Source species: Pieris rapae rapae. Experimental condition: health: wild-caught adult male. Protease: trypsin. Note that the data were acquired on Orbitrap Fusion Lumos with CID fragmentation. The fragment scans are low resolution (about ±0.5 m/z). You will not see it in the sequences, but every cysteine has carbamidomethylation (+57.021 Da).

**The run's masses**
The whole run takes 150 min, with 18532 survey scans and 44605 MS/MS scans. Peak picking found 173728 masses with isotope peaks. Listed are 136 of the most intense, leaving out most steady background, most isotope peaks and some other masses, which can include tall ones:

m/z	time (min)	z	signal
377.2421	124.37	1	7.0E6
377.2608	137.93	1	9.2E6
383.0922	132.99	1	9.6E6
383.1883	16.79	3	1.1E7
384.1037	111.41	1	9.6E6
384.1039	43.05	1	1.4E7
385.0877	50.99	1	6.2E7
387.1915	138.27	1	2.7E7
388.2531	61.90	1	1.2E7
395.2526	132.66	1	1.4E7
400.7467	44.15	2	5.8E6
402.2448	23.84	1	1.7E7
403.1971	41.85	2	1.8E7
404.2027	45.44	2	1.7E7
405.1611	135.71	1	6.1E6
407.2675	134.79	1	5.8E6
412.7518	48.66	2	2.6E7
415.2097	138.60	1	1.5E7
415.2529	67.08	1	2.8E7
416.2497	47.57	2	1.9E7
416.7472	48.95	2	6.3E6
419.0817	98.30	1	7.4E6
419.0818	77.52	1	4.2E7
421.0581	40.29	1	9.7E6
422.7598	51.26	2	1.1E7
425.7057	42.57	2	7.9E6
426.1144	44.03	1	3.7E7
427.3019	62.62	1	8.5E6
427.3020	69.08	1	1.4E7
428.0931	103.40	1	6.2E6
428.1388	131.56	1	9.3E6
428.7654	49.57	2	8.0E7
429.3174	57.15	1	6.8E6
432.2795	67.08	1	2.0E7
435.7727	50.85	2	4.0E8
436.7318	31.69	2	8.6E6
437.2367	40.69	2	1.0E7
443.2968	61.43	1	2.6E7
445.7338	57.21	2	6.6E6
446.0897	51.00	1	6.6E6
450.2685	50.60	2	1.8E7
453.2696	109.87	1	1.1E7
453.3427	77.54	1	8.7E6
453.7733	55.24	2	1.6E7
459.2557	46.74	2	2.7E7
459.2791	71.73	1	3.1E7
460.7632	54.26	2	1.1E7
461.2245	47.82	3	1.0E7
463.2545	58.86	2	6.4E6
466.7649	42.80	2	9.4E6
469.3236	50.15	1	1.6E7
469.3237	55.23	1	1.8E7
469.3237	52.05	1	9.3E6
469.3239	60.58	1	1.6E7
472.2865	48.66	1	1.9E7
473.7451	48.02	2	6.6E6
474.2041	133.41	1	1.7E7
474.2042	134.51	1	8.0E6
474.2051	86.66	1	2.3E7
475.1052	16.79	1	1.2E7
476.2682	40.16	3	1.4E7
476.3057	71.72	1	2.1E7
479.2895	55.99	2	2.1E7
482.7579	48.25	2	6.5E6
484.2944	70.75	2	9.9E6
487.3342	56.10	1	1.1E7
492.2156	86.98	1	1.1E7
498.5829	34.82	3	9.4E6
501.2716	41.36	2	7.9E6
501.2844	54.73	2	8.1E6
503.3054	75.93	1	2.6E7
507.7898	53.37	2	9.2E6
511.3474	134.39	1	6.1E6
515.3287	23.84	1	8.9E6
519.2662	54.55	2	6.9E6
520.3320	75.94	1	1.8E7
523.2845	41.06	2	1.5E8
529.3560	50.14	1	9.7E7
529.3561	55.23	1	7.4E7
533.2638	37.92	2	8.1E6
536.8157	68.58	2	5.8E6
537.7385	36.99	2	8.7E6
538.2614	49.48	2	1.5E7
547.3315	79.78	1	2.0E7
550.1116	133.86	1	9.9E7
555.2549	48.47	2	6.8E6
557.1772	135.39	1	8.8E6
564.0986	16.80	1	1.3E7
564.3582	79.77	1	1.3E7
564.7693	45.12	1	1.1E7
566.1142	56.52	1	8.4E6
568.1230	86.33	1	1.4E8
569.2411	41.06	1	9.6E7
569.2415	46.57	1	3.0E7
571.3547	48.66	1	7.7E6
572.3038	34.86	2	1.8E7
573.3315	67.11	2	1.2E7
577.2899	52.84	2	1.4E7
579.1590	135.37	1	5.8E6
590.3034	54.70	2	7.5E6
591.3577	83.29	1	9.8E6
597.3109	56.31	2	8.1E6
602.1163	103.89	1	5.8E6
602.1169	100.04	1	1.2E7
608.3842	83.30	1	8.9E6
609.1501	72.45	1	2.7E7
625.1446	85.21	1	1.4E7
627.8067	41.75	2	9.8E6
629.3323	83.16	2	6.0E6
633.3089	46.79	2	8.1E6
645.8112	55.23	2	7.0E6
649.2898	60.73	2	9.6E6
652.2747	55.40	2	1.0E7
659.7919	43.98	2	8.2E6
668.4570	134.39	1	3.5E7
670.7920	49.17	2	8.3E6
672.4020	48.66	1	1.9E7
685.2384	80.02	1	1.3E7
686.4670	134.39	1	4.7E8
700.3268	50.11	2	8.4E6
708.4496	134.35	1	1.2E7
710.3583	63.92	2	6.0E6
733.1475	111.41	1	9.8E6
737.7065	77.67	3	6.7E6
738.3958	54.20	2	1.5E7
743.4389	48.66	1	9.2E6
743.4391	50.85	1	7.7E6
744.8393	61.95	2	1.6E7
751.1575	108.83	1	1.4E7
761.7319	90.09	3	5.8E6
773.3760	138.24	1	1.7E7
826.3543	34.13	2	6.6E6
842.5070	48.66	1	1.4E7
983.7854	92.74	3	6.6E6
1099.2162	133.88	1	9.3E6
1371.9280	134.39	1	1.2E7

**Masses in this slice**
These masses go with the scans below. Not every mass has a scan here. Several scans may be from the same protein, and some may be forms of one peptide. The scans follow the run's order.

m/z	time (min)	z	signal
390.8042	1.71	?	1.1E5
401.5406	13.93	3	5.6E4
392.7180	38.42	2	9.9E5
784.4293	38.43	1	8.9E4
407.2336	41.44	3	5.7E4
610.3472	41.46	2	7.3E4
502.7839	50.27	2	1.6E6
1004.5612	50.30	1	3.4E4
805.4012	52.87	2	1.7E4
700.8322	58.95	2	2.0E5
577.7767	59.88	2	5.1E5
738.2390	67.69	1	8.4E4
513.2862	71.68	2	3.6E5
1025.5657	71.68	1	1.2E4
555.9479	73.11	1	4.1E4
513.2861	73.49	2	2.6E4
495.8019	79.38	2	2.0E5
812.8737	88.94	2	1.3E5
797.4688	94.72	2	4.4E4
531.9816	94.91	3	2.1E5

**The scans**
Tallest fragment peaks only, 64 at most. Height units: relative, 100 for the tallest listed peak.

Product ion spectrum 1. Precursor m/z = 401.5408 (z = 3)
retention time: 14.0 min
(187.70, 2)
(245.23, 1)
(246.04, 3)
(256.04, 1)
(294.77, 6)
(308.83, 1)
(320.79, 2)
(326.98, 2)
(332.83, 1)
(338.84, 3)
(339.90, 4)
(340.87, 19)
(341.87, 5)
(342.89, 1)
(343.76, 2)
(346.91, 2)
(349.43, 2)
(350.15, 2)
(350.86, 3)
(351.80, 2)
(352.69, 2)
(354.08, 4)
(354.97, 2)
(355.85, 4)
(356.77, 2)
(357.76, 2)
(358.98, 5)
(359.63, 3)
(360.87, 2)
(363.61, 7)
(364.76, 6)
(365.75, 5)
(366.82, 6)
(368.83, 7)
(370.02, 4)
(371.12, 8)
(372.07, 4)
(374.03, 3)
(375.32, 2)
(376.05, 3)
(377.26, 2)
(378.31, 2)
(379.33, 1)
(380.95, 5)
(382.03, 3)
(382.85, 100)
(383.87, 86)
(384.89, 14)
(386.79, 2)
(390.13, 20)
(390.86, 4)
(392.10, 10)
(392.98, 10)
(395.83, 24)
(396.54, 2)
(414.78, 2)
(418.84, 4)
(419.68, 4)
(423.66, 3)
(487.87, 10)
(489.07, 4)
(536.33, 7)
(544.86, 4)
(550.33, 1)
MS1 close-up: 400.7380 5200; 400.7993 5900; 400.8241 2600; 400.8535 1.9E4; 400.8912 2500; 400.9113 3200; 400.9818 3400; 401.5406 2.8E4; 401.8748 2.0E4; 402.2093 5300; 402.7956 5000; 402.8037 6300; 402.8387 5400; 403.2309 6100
Top hit: NNKEEVDKAR, strong, 90%
Peak assignments: {"395.83": "precursor-H2O 3+", "487.87": "y8 2+"}

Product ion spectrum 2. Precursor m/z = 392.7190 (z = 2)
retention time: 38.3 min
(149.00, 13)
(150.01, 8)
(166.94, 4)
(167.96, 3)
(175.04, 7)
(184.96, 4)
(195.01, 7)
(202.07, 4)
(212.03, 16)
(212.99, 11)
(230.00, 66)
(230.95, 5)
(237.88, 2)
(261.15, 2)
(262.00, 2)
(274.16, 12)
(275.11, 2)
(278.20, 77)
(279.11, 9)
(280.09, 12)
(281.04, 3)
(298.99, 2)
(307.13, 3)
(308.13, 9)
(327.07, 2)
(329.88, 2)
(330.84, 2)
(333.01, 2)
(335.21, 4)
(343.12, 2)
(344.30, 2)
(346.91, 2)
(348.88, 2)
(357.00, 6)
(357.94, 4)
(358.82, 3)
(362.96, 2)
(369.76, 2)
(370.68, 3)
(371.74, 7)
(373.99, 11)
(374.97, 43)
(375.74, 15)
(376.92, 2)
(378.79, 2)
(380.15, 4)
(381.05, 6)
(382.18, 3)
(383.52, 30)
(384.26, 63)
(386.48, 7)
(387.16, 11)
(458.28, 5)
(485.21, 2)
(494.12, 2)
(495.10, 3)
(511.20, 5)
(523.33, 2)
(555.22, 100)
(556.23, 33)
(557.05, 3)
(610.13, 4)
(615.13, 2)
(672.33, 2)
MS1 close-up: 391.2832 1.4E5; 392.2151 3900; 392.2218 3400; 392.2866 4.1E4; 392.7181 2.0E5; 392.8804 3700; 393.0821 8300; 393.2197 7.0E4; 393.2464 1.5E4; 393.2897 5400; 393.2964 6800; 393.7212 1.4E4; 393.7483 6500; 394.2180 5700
Top hit: DNPALVR, strong, 90%
Peak assignments: {"175.04": "y1", "202.07": "a2", "212.03": "b2-H2O", "230.00": "b2", "274.16": "y2", "278.20": "y5 2+", "298.99": "a3", "327.07": "b3", "380.15": "b4-H2O", "381.05": "b4-NH3", "383.52": "precursor-H2O 2+", "387.16": "y3", "458.28": "y4", "494.12": "b5-NH3", "511.20": "b5", "555.22": "y5", "556.23": "y5 isotope"}

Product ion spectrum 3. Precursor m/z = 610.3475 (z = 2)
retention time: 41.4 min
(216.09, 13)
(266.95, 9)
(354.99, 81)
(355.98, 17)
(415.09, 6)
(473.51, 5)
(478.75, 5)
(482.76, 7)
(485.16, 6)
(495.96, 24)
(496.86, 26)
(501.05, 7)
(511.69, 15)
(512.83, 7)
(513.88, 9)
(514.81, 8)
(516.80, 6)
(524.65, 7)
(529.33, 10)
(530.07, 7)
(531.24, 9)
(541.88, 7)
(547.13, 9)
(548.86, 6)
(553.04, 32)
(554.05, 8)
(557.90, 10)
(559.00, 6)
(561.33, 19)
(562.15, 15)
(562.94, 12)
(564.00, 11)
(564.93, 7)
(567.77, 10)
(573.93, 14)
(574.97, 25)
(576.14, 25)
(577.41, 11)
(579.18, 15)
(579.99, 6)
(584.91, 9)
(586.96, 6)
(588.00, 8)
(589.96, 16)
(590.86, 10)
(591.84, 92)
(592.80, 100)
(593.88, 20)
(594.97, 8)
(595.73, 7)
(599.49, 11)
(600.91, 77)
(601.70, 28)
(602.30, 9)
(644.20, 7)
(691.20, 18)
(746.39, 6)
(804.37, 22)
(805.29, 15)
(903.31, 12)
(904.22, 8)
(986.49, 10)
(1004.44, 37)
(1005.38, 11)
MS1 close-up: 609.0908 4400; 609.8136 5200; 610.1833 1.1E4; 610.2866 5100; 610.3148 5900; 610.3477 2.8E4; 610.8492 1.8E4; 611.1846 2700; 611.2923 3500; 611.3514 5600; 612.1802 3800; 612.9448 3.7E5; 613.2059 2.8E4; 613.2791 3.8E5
Top hit: SKTVLDGSVSVK, strong, 90%
Peak assignments: {"216.09": "b2", "415.09": "y4-NH3", "529.33": "b5", "600.91": "precursor-H2O 2+", "644.20": "b6", "691.20": "y7", "804.37": "y8", "903.31": "y9", "904.22": "y9 isotope", "986.49": "y10-H2O", "1004.44": "y10", "1005.38": "y10 isotope"}

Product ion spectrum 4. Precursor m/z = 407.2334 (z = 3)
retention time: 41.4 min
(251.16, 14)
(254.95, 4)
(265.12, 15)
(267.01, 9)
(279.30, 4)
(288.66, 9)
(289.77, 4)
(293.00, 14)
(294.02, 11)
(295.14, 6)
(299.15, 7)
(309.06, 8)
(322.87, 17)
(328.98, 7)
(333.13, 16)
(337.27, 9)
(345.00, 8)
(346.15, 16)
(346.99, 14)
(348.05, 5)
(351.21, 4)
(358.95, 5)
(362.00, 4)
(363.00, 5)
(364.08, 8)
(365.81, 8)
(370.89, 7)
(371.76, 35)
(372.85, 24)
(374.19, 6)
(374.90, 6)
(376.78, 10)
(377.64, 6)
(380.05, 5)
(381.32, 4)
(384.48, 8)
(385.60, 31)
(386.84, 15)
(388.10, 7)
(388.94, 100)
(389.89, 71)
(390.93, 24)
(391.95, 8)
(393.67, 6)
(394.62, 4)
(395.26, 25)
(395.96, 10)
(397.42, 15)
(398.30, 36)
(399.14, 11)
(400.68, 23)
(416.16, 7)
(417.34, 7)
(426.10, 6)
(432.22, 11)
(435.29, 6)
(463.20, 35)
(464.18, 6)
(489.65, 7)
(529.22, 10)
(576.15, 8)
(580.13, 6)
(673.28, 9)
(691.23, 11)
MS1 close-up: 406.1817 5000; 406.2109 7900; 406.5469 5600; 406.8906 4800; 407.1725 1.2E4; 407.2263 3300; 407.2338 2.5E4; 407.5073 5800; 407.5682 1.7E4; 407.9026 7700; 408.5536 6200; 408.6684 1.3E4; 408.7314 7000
Top hit: SKTVLDGSVSVK, strong, 95%
Peak assignments: {"265.12": "b5 2+", "288.66": "y6 2+", "299.15": "b3-H2O", "322.87": "b6 2+", "333.13": "y3", "346.15": "y7 2+", "385.60": "b8-H2O 2+", "416.16": "b4", "432.22": "y4", "529.22": "b5", "576.15": "y6", "691.23": "y7"}

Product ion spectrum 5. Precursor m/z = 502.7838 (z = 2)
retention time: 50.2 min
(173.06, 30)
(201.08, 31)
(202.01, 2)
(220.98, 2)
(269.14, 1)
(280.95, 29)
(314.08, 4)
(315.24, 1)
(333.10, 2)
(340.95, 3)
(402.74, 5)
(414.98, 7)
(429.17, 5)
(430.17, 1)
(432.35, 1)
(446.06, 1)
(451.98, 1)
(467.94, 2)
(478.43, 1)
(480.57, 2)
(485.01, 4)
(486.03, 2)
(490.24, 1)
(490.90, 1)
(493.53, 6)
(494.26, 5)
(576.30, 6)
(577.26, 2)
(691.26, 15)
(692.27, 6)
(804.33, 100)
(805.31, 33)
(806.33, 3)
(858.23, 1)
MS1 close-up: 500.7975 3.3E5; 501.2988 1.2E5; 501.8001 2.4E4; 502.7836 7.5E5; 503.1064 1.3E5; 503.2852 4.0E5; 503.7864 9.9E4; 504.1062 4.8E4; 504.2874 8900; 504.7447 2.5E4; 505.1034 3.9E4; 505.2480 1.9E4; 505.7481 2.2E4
Against scan 4, the neutral mass is about 215.13 Da lighter. The peaks in common include that scan's y3, y6 and y7. Moved by the same mass: scan 4's b4 to 201.08 (b2 here), b5 to 314.08 (b3 here).
Top hit: TVLDGSVSVK, very strong, 99%
Peak assignments: {"173.06": "a2", "201.08": "b2", "314.08": "b3", "333.10": "y3", "402.74": "y8 2+", "429.17": "b4", "430.17": "b4 isotope", "576.30": "y6", "577.26": "y6 isotope", "691.26": "y7", "692.27": "y7 isotope", "804.33": "y8", "805.31": "y8 isotope"}

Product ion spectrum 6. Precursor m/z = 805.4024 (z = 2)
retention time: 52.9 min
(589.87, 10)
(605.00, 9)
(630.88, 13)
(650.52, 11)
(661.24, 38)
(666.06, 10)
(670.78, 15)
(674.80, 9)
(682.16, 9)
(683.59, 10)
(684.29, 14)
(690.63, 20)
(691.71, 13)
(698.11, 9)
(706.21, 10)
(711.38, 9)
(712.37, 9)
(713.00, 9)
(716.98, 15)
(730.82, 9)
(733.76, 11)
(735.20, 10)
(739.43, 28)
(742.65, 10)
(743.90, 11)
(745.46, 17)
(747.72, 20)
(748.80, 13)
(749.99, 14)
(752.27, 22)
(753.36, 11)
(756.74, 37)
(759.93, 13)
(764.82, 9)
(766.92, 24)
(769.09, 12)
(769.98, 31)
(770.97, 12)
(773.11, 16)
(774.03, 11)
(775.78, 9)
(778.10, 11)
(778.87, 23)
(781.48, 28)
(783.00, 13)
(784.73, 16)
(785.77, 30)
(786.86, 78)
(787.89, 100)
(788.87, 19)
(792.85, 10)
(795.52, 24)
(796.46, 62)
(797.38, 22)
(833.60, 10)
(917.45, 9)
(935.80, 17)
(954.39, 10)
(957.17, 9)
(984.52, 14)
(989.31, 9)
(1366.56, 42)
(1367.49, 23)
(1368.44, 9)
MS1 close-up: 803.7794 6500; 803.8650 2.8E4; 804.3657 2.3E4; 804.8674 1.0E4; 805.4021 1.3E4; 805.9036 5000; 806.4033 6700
Top hit: RIFEDYQNSNVPK, moderate, 80%
Peak assignments: {"661.24": "b5", "670.78": "y11 2+", "796.46": "precursor-H2O 2+", "1366.56": "b11", "1367.49": "b11 isotope"}

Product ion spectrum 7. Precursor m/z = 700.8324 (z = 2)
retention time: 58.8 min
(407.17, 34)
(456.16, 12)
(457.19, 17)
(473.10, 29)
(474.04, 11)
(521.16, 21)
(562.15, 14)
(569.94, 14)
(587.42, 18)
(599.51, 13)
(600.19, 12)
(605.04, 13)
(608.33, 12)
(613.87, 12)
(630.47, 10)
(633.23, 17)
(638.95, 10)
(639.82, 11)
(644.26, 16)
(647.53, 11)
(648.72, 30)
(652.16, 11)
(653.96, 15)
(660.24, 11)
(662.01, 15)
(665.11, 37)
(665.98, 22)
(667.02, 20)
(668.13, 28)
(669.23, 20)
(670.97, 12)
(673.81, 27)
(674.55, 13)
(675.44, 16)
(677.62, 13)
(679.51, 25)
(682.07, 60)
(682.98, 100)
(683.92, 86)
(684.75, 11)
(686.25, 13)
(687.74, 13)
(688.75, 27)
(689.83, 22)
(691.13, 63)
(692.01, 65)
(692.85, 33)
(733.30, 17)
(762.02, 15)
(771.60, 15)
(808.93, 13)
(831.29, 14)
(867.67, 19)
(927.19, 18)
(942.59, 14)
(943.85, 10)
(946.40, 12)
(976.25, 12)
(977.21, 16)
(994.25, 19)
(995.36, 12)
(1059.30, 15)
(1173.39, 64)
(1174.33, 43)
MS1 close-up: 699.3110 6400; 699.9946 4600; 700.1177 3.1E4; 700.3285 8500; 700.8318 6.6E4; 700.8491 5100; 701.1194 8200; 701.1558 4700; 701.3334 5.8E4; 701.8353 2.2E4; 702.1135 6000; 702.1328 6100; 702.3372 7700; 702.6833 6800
Top hit: NINNNFYNPYK, very strong, 99%
Peak assignments: {"407.17": "y3", "456.16": "b4", "521.16": "y4", "569.94": "b5", "692.01": "precursor-H2O 2+", "831.29": "y6", "976.25": "b8-H2O", "977.21": "b8-NH3", "994.25": "b8", "995.36": "b8 isotope", "1059.30": "y8", "1173.39": "y9", "1174.33": "y9 isotope"}

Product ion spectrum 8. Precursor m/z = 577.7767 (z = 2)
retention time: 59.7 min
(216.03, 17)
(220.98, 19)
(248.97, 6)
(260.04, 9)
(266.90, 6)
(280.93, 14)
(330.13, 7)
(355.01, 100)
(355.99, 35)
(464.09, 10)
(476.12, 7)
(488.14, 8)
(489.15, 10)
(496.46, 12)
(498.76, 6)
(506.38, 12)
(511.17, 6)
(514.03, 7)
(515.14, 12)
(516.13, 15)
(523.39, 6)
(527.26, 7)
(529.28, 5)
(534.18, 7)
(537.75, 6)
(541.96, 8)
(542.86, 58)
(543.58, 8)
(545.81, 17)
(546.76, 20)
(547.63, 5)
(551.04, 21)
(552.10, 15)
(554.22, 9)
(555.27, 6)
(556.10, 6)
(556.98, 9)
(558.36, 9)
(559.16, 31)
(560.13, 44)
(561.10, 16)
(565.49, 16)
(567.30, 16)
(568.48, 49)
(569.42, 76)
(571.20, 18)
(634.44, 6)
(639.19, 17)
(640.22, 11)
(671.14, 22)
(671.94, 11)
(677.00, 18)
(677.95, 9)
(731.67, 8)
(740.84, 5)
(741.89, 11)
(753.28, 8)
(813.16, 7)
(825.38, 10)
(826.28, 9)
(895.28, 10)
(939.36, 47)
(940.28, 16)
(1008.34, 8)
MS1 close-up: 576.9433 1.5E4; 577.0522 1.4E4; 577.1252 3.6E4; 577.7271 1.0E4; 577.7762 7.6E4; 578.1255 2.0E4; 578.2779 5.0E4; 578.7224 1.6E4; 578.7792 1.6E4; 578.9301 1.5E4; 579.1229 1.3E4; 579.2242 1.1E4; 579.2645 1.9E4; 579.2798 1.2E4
Top hit: SQNWYTDLK, very strong, 99%
Peak assignments: {"216.03": "b2", "260.04": "y2", "330.13": "b3", "476.12": "y4", "516.13": "b4", "534.18": "y8 2+", "568.48": "precursor-H2O 2+", "639.19": "y5", "825.38": "y6", "895.28": "b7", "939.36": "y7", "940.28": "y7 isotope", "1008.34": "b8"}

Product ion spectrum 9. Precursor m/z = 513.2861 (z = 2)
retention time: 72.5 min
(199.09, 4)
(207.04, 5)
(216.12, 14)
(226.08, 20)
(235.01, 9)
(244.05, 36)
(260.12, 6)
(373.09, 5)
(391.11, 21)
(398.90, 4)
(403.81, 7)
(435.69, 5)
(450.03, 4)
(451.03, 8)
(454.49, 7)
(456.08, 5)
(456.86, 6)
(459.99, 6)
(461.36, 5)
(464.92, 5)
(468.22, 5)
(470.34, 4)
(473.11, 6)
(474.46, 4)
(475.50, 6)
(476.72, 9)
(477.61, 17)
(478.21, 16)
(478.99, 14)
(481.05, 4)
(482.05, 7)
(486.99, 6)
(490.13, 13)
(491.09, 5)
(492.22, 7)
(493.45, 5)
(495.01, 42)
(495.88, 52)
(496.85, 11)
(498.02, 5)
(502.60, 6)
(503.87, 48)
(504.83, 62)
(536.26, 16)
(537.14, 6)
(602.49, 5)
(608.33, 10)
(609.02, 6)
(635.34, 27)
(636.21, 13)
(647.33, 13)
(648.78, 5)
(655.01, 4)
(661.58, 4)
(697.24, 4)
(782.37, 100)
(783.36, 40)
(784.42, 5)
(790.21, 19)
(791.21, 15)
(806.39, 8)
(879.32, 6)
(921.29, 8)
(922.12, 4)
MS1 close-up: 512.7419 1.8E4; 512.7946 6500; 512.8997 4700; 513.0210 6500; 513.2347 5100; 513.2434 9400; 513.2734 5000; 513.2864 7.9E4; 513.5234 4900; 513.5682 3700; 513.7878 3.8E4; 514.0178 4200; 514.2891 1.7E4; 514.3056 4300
Top hit: NEFVYILK, very strong, 99%
Peak assignments: {"216.12": "a2", "226.08": "b2-H2O", "244.05": "b2", "260.12": "y2", "373.09": "b3-H2O", "391.11": "b3", "473.11": "b4-NH3", "490.13": "b4", "491.09": "b4 isotope", "503.87": "precursor-H2O 2+", "536.26": "y4", "537.14": "y4 isotope", "635.34": "y5", "782.37": "y6", "783.36": "y6 isotope", "879.32": "b7"}

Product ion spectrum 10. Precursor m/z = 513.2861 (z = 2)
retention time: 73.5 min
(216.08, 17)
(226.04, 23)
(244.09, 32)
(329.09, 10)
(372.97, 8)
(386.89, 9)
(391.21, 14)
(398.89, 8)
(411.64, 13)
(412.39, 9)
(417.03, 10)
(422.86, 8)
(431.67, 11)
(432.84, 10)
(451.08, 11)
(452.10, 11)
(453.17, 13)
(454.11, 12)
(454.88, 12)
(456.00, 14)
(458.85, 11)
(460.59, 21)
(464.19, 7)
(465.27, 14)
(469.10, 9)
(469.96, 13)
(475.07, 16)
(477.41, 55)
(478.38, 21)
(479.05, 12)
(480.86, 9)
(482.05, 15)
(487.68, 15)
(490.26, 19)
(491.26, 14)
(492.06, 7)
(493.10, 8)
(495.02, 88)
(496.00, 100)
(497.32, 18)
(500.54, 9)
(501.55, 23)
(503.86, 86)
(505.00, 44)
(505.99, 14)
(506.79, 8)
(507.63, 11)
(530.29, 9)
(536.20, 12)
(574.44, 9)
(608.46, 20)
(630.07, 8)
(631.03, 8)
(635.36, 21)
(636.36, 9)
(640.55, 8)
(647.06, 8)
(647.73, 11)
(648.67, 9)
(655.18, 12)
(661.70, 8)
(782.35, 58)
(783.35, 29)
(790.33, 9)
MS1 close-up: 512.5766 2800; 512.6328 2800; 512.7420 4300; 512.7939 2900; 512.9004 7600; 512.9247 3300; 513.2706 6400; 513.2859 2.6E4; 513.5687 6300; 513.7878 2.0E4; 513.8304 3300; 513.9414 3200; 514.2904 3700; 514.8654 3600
Same precursor as scan 9. The peaks in common include scan 9's b2, b3, b4, y4, y5 and y6.
Top hit: NEFVYILK, strong, 95%
Peak assignments: {"216.08": "a2", "226.04": "b2-H2O", "244.09": "b2", "391.21": "b3", "490.26": "b4", "503.86": "precursor-H2O 2+", "536.20": "y4", "635.36": "y5", "636.36": "y5 isotope", "782.35": "y6", "783.35": "y6 isotope"}

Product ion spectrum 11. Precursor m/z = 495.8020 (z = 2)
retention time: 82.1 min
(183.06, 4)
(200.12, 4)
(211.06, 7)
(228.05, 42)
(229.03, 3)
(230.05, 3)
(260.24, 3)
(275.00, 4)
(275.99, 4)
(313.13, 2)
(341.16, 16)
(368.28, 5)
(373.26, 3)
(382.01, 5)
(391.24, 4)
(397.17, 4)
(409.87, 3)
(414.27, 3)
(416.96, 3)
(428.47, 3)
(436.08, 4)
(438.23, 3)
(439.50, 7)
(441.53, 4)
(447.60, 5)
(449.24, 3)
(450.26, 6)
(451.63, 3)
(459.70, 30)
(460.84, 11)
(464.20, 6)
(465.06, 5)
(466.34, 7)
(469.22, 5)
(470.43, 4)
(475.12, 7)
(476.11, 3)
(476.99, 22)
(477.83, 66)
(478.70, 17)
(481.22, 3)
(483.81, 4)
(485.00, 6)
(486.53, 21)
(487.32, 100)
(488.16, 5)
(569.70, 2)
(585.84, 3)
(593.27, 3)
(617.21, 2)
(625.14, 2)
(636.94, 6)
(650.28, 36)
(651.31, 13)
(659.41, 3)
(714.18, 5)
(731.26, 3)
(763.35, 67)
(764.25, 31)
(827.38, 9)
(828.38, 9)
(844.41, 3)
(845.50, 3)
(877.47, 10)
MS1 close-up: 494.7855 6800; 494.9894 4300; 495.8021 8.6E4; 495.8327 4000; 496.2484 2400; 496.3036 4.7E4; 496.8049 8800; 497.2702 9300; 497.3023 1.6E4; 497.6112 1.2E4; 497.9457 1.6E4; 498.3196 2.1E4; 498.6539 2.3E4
Top hit: LNLYNILK, strong, 95%
Peak assignments: {"200.12": "a2", "211.06": "b2-NH3", "228.05": "b2", "260.24": "y2", "313.13": "a3", "341.16": "b3", "373.26": "y3", "486.53": "precursor-H2O 2+", "650.28": "y5", "651.31": "y5 isotope", "731.26": "b6", "763.35": "y6", "764.25": "y6 isotope", "827.38": "b7-NH3", "844.41": "b7", "877.47": "y7"}

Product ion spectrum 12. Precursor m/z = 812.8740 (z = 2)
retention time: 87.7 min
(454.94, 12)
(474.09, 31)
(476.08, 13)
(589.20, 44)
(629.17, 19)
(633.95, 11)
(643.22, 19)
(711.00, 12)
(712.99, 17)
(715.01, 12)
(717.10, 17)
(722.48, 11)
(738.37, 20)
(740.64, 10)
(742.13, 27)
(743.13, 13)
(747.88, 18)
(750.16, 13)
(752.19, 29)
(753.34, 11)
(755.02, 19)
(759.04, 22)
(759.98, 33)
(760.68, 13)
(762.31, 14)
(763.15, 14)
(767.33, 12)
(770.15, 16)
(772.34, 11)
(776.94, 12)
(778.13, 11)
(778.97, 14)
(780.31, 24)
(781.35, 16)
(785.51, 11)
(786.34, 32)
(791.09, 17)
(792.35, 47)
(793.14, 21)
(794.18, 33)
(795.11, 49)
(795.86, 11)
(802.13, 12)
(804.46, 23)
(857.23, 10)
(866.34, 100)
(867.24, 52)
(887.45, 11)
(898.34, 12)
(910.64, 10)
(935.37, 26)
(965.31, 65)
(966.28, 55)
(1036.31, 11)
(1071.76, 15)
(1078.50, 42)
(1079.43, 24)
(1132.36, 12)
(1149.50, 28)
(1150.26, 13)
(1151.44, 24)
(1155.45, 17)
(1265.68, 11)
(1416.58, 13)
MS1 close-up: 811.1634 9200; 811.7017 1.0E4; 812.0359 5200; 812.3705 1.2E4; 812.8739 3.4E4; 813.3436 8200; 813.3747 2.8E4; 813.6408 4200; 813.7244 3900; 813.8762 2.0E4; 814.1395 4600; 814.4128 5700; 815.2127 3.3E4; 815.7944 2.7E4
Top hit: MN(deam)NDALVNYDWLR, moderate, 65%; alternatively MNN(deam)DALVNYDWLR, very weak, 25%
Peak assignments (first sequence): {"474.09": "y3", "476.08": "b4", "589.20": "y4", "643.22": "b6-NH3", "742.13": "b7-NH3", "743.13": "b7-NH3 isotope", "752.19": "y5", "753.34": "y5 isotope", "866.34": "y6", "867.24": "y6 isotope", "965.31": "y7", "1036.31": "b9", "1078.50": "y8", "1079.43": "y8 isotope", "1149.50": "y9", "1151.44": "b10"}

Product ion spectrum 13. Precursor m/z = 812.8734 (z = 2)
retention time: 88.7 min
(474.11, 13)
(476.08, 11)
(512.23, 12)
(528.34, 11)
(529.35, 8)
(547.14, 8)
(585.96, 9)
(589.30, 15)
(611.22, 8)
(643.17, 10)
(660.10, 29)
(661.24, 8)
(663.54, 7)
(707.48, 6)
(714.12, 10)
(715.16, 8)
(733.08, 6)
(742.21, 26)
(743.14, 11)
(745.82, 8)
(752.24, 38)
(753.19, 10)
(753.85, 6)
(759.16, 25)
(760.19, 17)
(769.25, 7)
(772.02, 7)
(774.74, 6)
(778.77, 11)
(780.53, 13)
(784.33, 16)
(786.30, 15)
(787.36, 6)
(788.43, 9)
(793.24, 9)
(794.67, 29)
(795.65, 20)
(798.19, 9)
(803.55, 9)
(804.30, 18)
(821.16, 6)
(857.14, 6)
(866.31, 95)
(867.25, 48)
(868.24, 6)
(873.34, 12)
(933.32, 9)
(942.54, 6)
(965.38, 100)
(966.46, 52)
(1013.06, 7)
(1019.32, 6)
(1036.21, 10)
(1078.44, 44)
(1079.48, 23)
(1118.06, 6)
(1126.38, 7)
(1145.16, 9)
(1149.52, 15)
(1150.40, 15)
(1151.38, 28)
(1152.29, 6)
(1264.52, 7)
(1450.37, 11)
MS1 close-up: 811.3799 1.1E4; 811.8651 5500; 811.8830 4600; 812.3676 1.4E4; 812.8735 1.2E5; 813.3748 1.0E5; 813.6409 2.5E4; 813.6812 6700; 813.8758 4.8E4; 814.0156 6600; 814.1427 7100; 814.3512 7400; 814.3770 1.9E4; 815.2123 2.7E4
Top hit: MN(deam)NDALVNYDWLR, moderate, 65%; alternatively MNN(deam)DALVNYDWLR, very weak, 35%
Positional isomers that this scan does not fully resolve.
Peak assignments (first sequence): {"474.11": "y3", "476.08": "b4", "547.14": "b5", "589.30": "y4", "643.17": "b6-NH3", "660.10": "b6", "661.24": "b6 isotope", "742.21": "b7-NH3", "743.14": "b7-NH3 isotope", "752.24": "y5", "753.19": "y5 isotope", "759.16": "b7", "866.31": "y6", "867.25": "y6 isotope", "873.34": "b8", "965.38": "y7", "966.46": "y7 isotope", "1019.32": "b9-NH3", "1036.21": "b9", "1078.44": "y8", "1079.48": "y8 isotope", "1149.52": "y9", "1151.38": "b10", "1152.29": "b10 isotope", "1264.52": "y10"}

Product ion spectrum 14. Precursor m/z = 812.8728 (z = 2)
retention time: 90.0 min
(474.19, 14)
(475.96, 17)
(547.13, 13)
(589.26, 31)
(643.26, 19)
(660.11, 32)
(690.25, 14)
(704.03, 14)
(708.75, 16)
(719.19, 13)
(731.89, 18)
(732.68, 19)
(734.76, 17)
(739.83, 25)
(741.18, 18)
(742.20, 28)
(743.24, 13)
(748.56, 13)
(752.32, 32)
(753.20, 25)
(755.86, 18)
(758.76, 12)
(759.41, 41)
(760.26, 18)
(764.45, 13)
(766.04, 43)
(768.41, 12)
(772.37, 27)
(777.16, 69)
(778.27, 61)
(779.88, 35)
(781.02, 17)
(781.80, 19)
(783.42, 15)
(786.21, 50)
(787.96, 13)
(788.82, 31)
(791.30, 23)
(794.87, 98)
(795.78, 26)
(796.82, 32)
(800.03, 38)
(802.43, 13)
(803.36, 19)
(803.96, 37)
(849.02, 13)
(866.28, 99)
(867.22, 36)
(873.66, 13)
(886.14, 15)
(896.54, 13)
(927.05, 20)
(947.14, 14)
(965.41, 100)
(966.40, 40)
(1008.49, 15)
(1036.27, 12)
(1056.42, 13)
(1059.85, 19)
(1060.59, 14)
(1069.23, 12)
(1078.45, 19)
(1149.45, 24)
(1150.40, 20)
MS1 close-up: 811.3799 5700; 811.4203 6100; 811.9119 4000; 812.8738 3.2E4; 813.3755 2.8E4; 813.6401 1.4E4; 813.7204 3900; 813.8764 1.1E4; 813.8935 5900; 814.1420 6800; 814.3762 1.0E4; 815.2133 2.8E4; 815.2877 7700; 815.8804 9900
Top hit: MNN(deam)DALVNYDWLR, weak, 50%; alternatively MN(deam)NDALVNYDWLR, weak, 45%
Positional isomers that this scan does not fully resolve.
Peak assignments (first sequence): {"474.19": "y3", "475.96": "b4", "547.13": "b5", "589.26": "y4", "643.26": "b6-NH3", "660.11": "b6", "690.25": "y11 2+", "741.18": "b7-H2O", "742.20": "b7-NH3", "743.24": "b7-NH3 isotope", "752.32": "y5", "759.41": "b7", "760.26": "b7 isotope", "803.96": "precursor-H2O 2+", "866.28": "y6", "867.22": "y6 isotope", "965.41": "y7", "966.40": "y7 isotope", "1036.27": "b9", "1078.45": "y8", "1149.45": "y9", "1150.40": "y9 isotope"}

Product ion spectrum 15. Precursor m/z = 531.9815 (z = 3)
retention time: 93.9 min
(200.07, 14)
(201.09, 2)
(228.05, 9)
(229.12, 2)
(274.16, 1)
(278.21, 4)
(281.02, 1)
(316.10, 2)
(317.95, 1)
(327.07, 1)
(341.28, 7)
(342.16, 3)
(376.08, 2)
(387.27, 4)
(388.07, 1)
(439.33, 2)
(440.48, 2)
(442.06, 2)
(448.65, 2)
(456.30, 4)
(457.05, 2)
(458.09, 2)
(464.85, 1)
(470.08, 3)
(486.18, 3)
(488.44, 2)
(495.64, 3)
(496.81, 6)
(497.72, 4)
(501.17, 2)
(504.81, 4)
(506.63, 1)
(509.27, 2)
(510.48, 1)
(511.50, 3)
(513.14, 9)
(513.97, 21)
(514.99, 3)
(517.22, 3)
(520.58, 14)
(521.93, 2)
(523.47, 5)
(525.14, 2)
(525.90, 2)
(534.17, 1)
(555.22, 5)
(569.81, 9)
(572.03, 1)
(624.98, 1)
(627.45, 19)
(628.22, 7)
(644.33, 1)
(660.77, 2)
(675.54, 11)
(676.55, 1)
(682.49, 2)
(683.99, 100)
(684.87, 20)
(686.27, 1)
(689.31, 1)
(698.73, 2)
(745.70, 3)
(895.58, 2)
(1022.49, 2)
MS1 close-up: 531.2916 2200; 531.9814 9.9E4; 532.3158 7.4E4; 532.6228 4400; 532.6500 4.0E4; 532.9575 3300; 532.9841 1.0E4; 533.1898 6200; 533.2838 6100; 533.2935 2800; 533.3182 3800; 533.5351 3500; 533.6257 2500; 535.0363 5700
Compared with scan 2, the neutral mass is about 809.50 Da heavier. Shared peaks include that scan's y3, y5 and y5 2+.
Top hit: NILDIIKDNPALVR, very strong, 99%
Peak assignments: {"200.07": "a2", "228.05": "b2", "278.21": "y5 2+", "341.28": "b3", "387.27": "y3", "388.07": "y3 isotope", "456.30": "b4", "457.05": "y8 2+", "513.14": "y9 2+", "520.58": "b9 2+", "555.22": "y5", "569.81": "y10 2+", "627.45": "y11 2+", "682.49": "b6", "683.99": "y12 2+"}

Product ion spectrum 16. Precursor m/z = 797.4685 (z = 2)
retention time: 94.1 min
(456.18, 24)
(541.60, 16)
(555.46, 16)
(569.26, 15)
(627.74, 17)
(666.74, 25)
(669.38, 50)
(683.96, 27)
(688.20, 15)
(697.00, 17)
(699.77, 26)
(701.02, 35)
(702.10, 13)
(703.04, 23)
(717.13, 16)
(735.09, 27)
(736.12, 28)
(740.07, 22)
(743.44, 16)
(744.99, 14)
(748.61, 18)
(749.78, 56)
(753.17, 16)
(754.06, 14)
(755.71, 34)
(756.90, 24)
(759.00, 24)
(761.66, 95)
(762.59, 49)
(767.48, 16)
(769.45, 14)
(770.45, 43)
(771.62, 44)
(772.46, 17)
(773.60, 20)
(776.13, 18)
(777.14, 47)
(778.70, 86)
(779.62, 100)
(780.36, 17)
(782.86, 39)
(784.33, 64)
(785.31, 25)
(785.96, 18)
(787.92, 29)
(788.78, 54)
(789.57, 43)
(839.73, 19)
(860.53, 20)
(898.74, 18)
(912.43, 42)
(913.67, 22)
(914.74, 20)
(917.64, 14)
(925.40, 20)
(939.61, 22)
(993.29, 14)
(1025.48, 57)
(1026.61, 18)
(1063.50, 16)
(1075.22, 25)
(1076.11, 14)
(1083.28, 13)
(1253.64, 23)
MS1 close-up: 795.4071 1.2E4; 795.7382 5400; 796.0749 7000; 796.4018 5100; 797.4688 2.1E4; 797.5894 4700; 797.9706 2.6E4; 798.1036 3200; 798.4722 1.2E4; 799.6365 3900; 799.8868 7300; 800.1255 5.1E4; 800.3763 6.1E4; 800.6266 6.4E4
Same neutral mass as scan 15, at another charge and at about the same time. The peaks in common include that scan's b4, y5 and y12 2+.
Top hit: NILDIIKDNPALVR, very strong, 99%
Peak assignments: {"456.18": "b4", "555.46": "y5", "569.26": "b5", "669.38": "y6", "683.96": "y12 2+", "784.33": "y7", "785.31": "y7 isotope", "788.78": "precursor-H2O 2+", "912.43": "y8", "925.40": "b8", "1025.48": "y9", "1026.61": "y9 isotope", "1253.64": "y11"}

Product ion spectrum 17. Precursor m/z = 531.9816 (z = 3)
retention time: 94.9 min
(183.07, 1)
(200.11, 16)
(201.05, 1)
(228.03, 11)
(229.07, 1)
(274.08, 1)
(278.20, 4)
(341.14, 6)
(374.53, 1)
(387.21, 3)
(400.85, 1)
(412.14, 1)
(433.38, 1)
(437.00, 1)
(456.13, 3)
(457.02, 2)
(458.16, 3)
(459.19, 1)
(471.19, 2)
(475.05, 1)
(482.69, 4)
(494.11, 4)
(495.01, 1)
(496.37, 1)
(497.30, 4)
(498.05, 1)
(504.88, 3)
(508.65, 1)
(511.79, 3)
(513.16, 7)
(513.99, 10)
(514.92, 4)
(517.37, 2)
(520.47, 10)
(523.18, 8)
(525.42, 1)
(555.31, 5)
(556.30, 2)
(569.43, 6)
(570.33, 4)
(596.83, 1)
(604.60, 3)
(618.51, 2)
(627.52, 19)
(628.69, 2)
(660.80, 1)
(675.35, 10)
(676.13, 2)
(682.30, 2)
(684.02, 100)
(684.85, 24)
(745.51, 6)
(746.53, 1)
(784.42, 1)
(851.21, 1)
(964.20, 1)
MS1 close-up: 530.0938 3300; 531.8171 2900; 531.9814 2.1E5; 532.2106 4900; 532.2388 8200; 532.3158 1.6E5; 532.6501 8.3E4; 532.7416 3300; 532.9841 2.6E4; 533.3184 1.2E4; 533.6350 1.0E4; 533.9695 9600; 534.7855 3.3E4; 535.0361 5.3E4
Same precursor as scan 15. Recurring here: scan 15's b6, b9 2+, y3, y5, y5 2+, y9 2+, y11 2+ and y12 2+.
Top hit: NILDIIKDNPALVR, very strong, 99%
Peak assignments: {"200.11": "a2", "228.03": "b2", "278.20": "y5 2+", "341.14": "b3", "387.21": "y3", "456.13": "b4", "458.16": "y4", "459.19": "y4 isotope", "513.16": "y9 2+", "520.47": "b9 2+", "555.31": "y5", "556.30": "y5 isotope", "627.52": "y11 2+", "675.35": "y12-NH3 2+ or y12-H2O 2+", "682.30": "b6", "684.02": "y12 2+"}

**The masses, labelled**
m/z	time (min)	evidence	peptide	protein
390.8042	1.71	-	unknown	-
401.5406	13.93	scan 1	NNKEEVDKAR	Uncharacterized protein (A0A821QV38)
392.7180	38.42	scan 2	DNPALVR	Uncharacterized protein (A0A821QV38)
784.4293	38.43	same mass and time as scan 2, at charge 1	DNPALVR	Uncharacterized protein (A0A821QV38)
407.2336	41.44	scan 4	SKTVLDGSVSVK	Uncharacterized protein (A0A821QV38)
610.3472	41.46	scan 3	SKTVLDGSVSVK	Uncharacterized protein (A0A821QV38)
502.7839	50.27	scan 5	TVLDGSVSVK	Uncharacterized protein (A0A821QV38)
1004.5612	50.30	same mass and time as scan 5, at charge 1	TVLDGSVSVK	Uncharacterized protein (A0A821QV38)
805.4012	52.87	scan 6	RIFEDYQNSNVPK (uncertain)	Uncharacterized protein (A0A821QV38), if the peptide is right
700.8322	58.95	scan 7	NINNNFYNPYK	Uncharacterized protein (A0A821QV38)
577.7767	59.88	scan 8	SQNWYTDLK	Uncharacterized protein (A0A821QV38)
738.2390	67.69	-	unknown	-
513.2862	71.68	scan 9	NEFVYILK	Uncharacterized protein (A0A821QV38)
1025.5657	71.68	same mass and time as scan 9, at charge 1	NEFVYILK	Uncharacterized protein (A0A821QV38)
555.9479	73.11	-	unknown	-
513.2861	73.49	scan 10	NEFVYILK	Uncharacterized protein (A0A821QV38)
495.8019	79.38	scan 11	LNLYNILK	Uncharacterized protein (A0A821QV38)
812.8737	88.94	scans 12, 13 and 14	MN(deam)NDALVNYDWLR (site uncertain)	Uncharacterized protein (A0A821QV38)
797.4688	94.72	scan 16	NILDIIKDNPALVR	Uncharacterized protein (A0A821QV38)
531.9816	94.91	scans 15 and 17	NILDIIKDNPALVR	Uncharacterized protein (A0A821QV38)

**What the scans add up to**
- Scans 1, 2, 3, 4, 5, 7, 8, 9, 10, 11, 12, 13, 14, 15, 16 and 17: 10 peptides of Uncharacterized protein (PMACD_LOCUS5459, A0A821QV38, Pieris macdunnoughi). These scans cover residues 315-340, 536-554, 746-758, 898-906 and 951-968 of its 977 residues. Scan 6 may belong here too.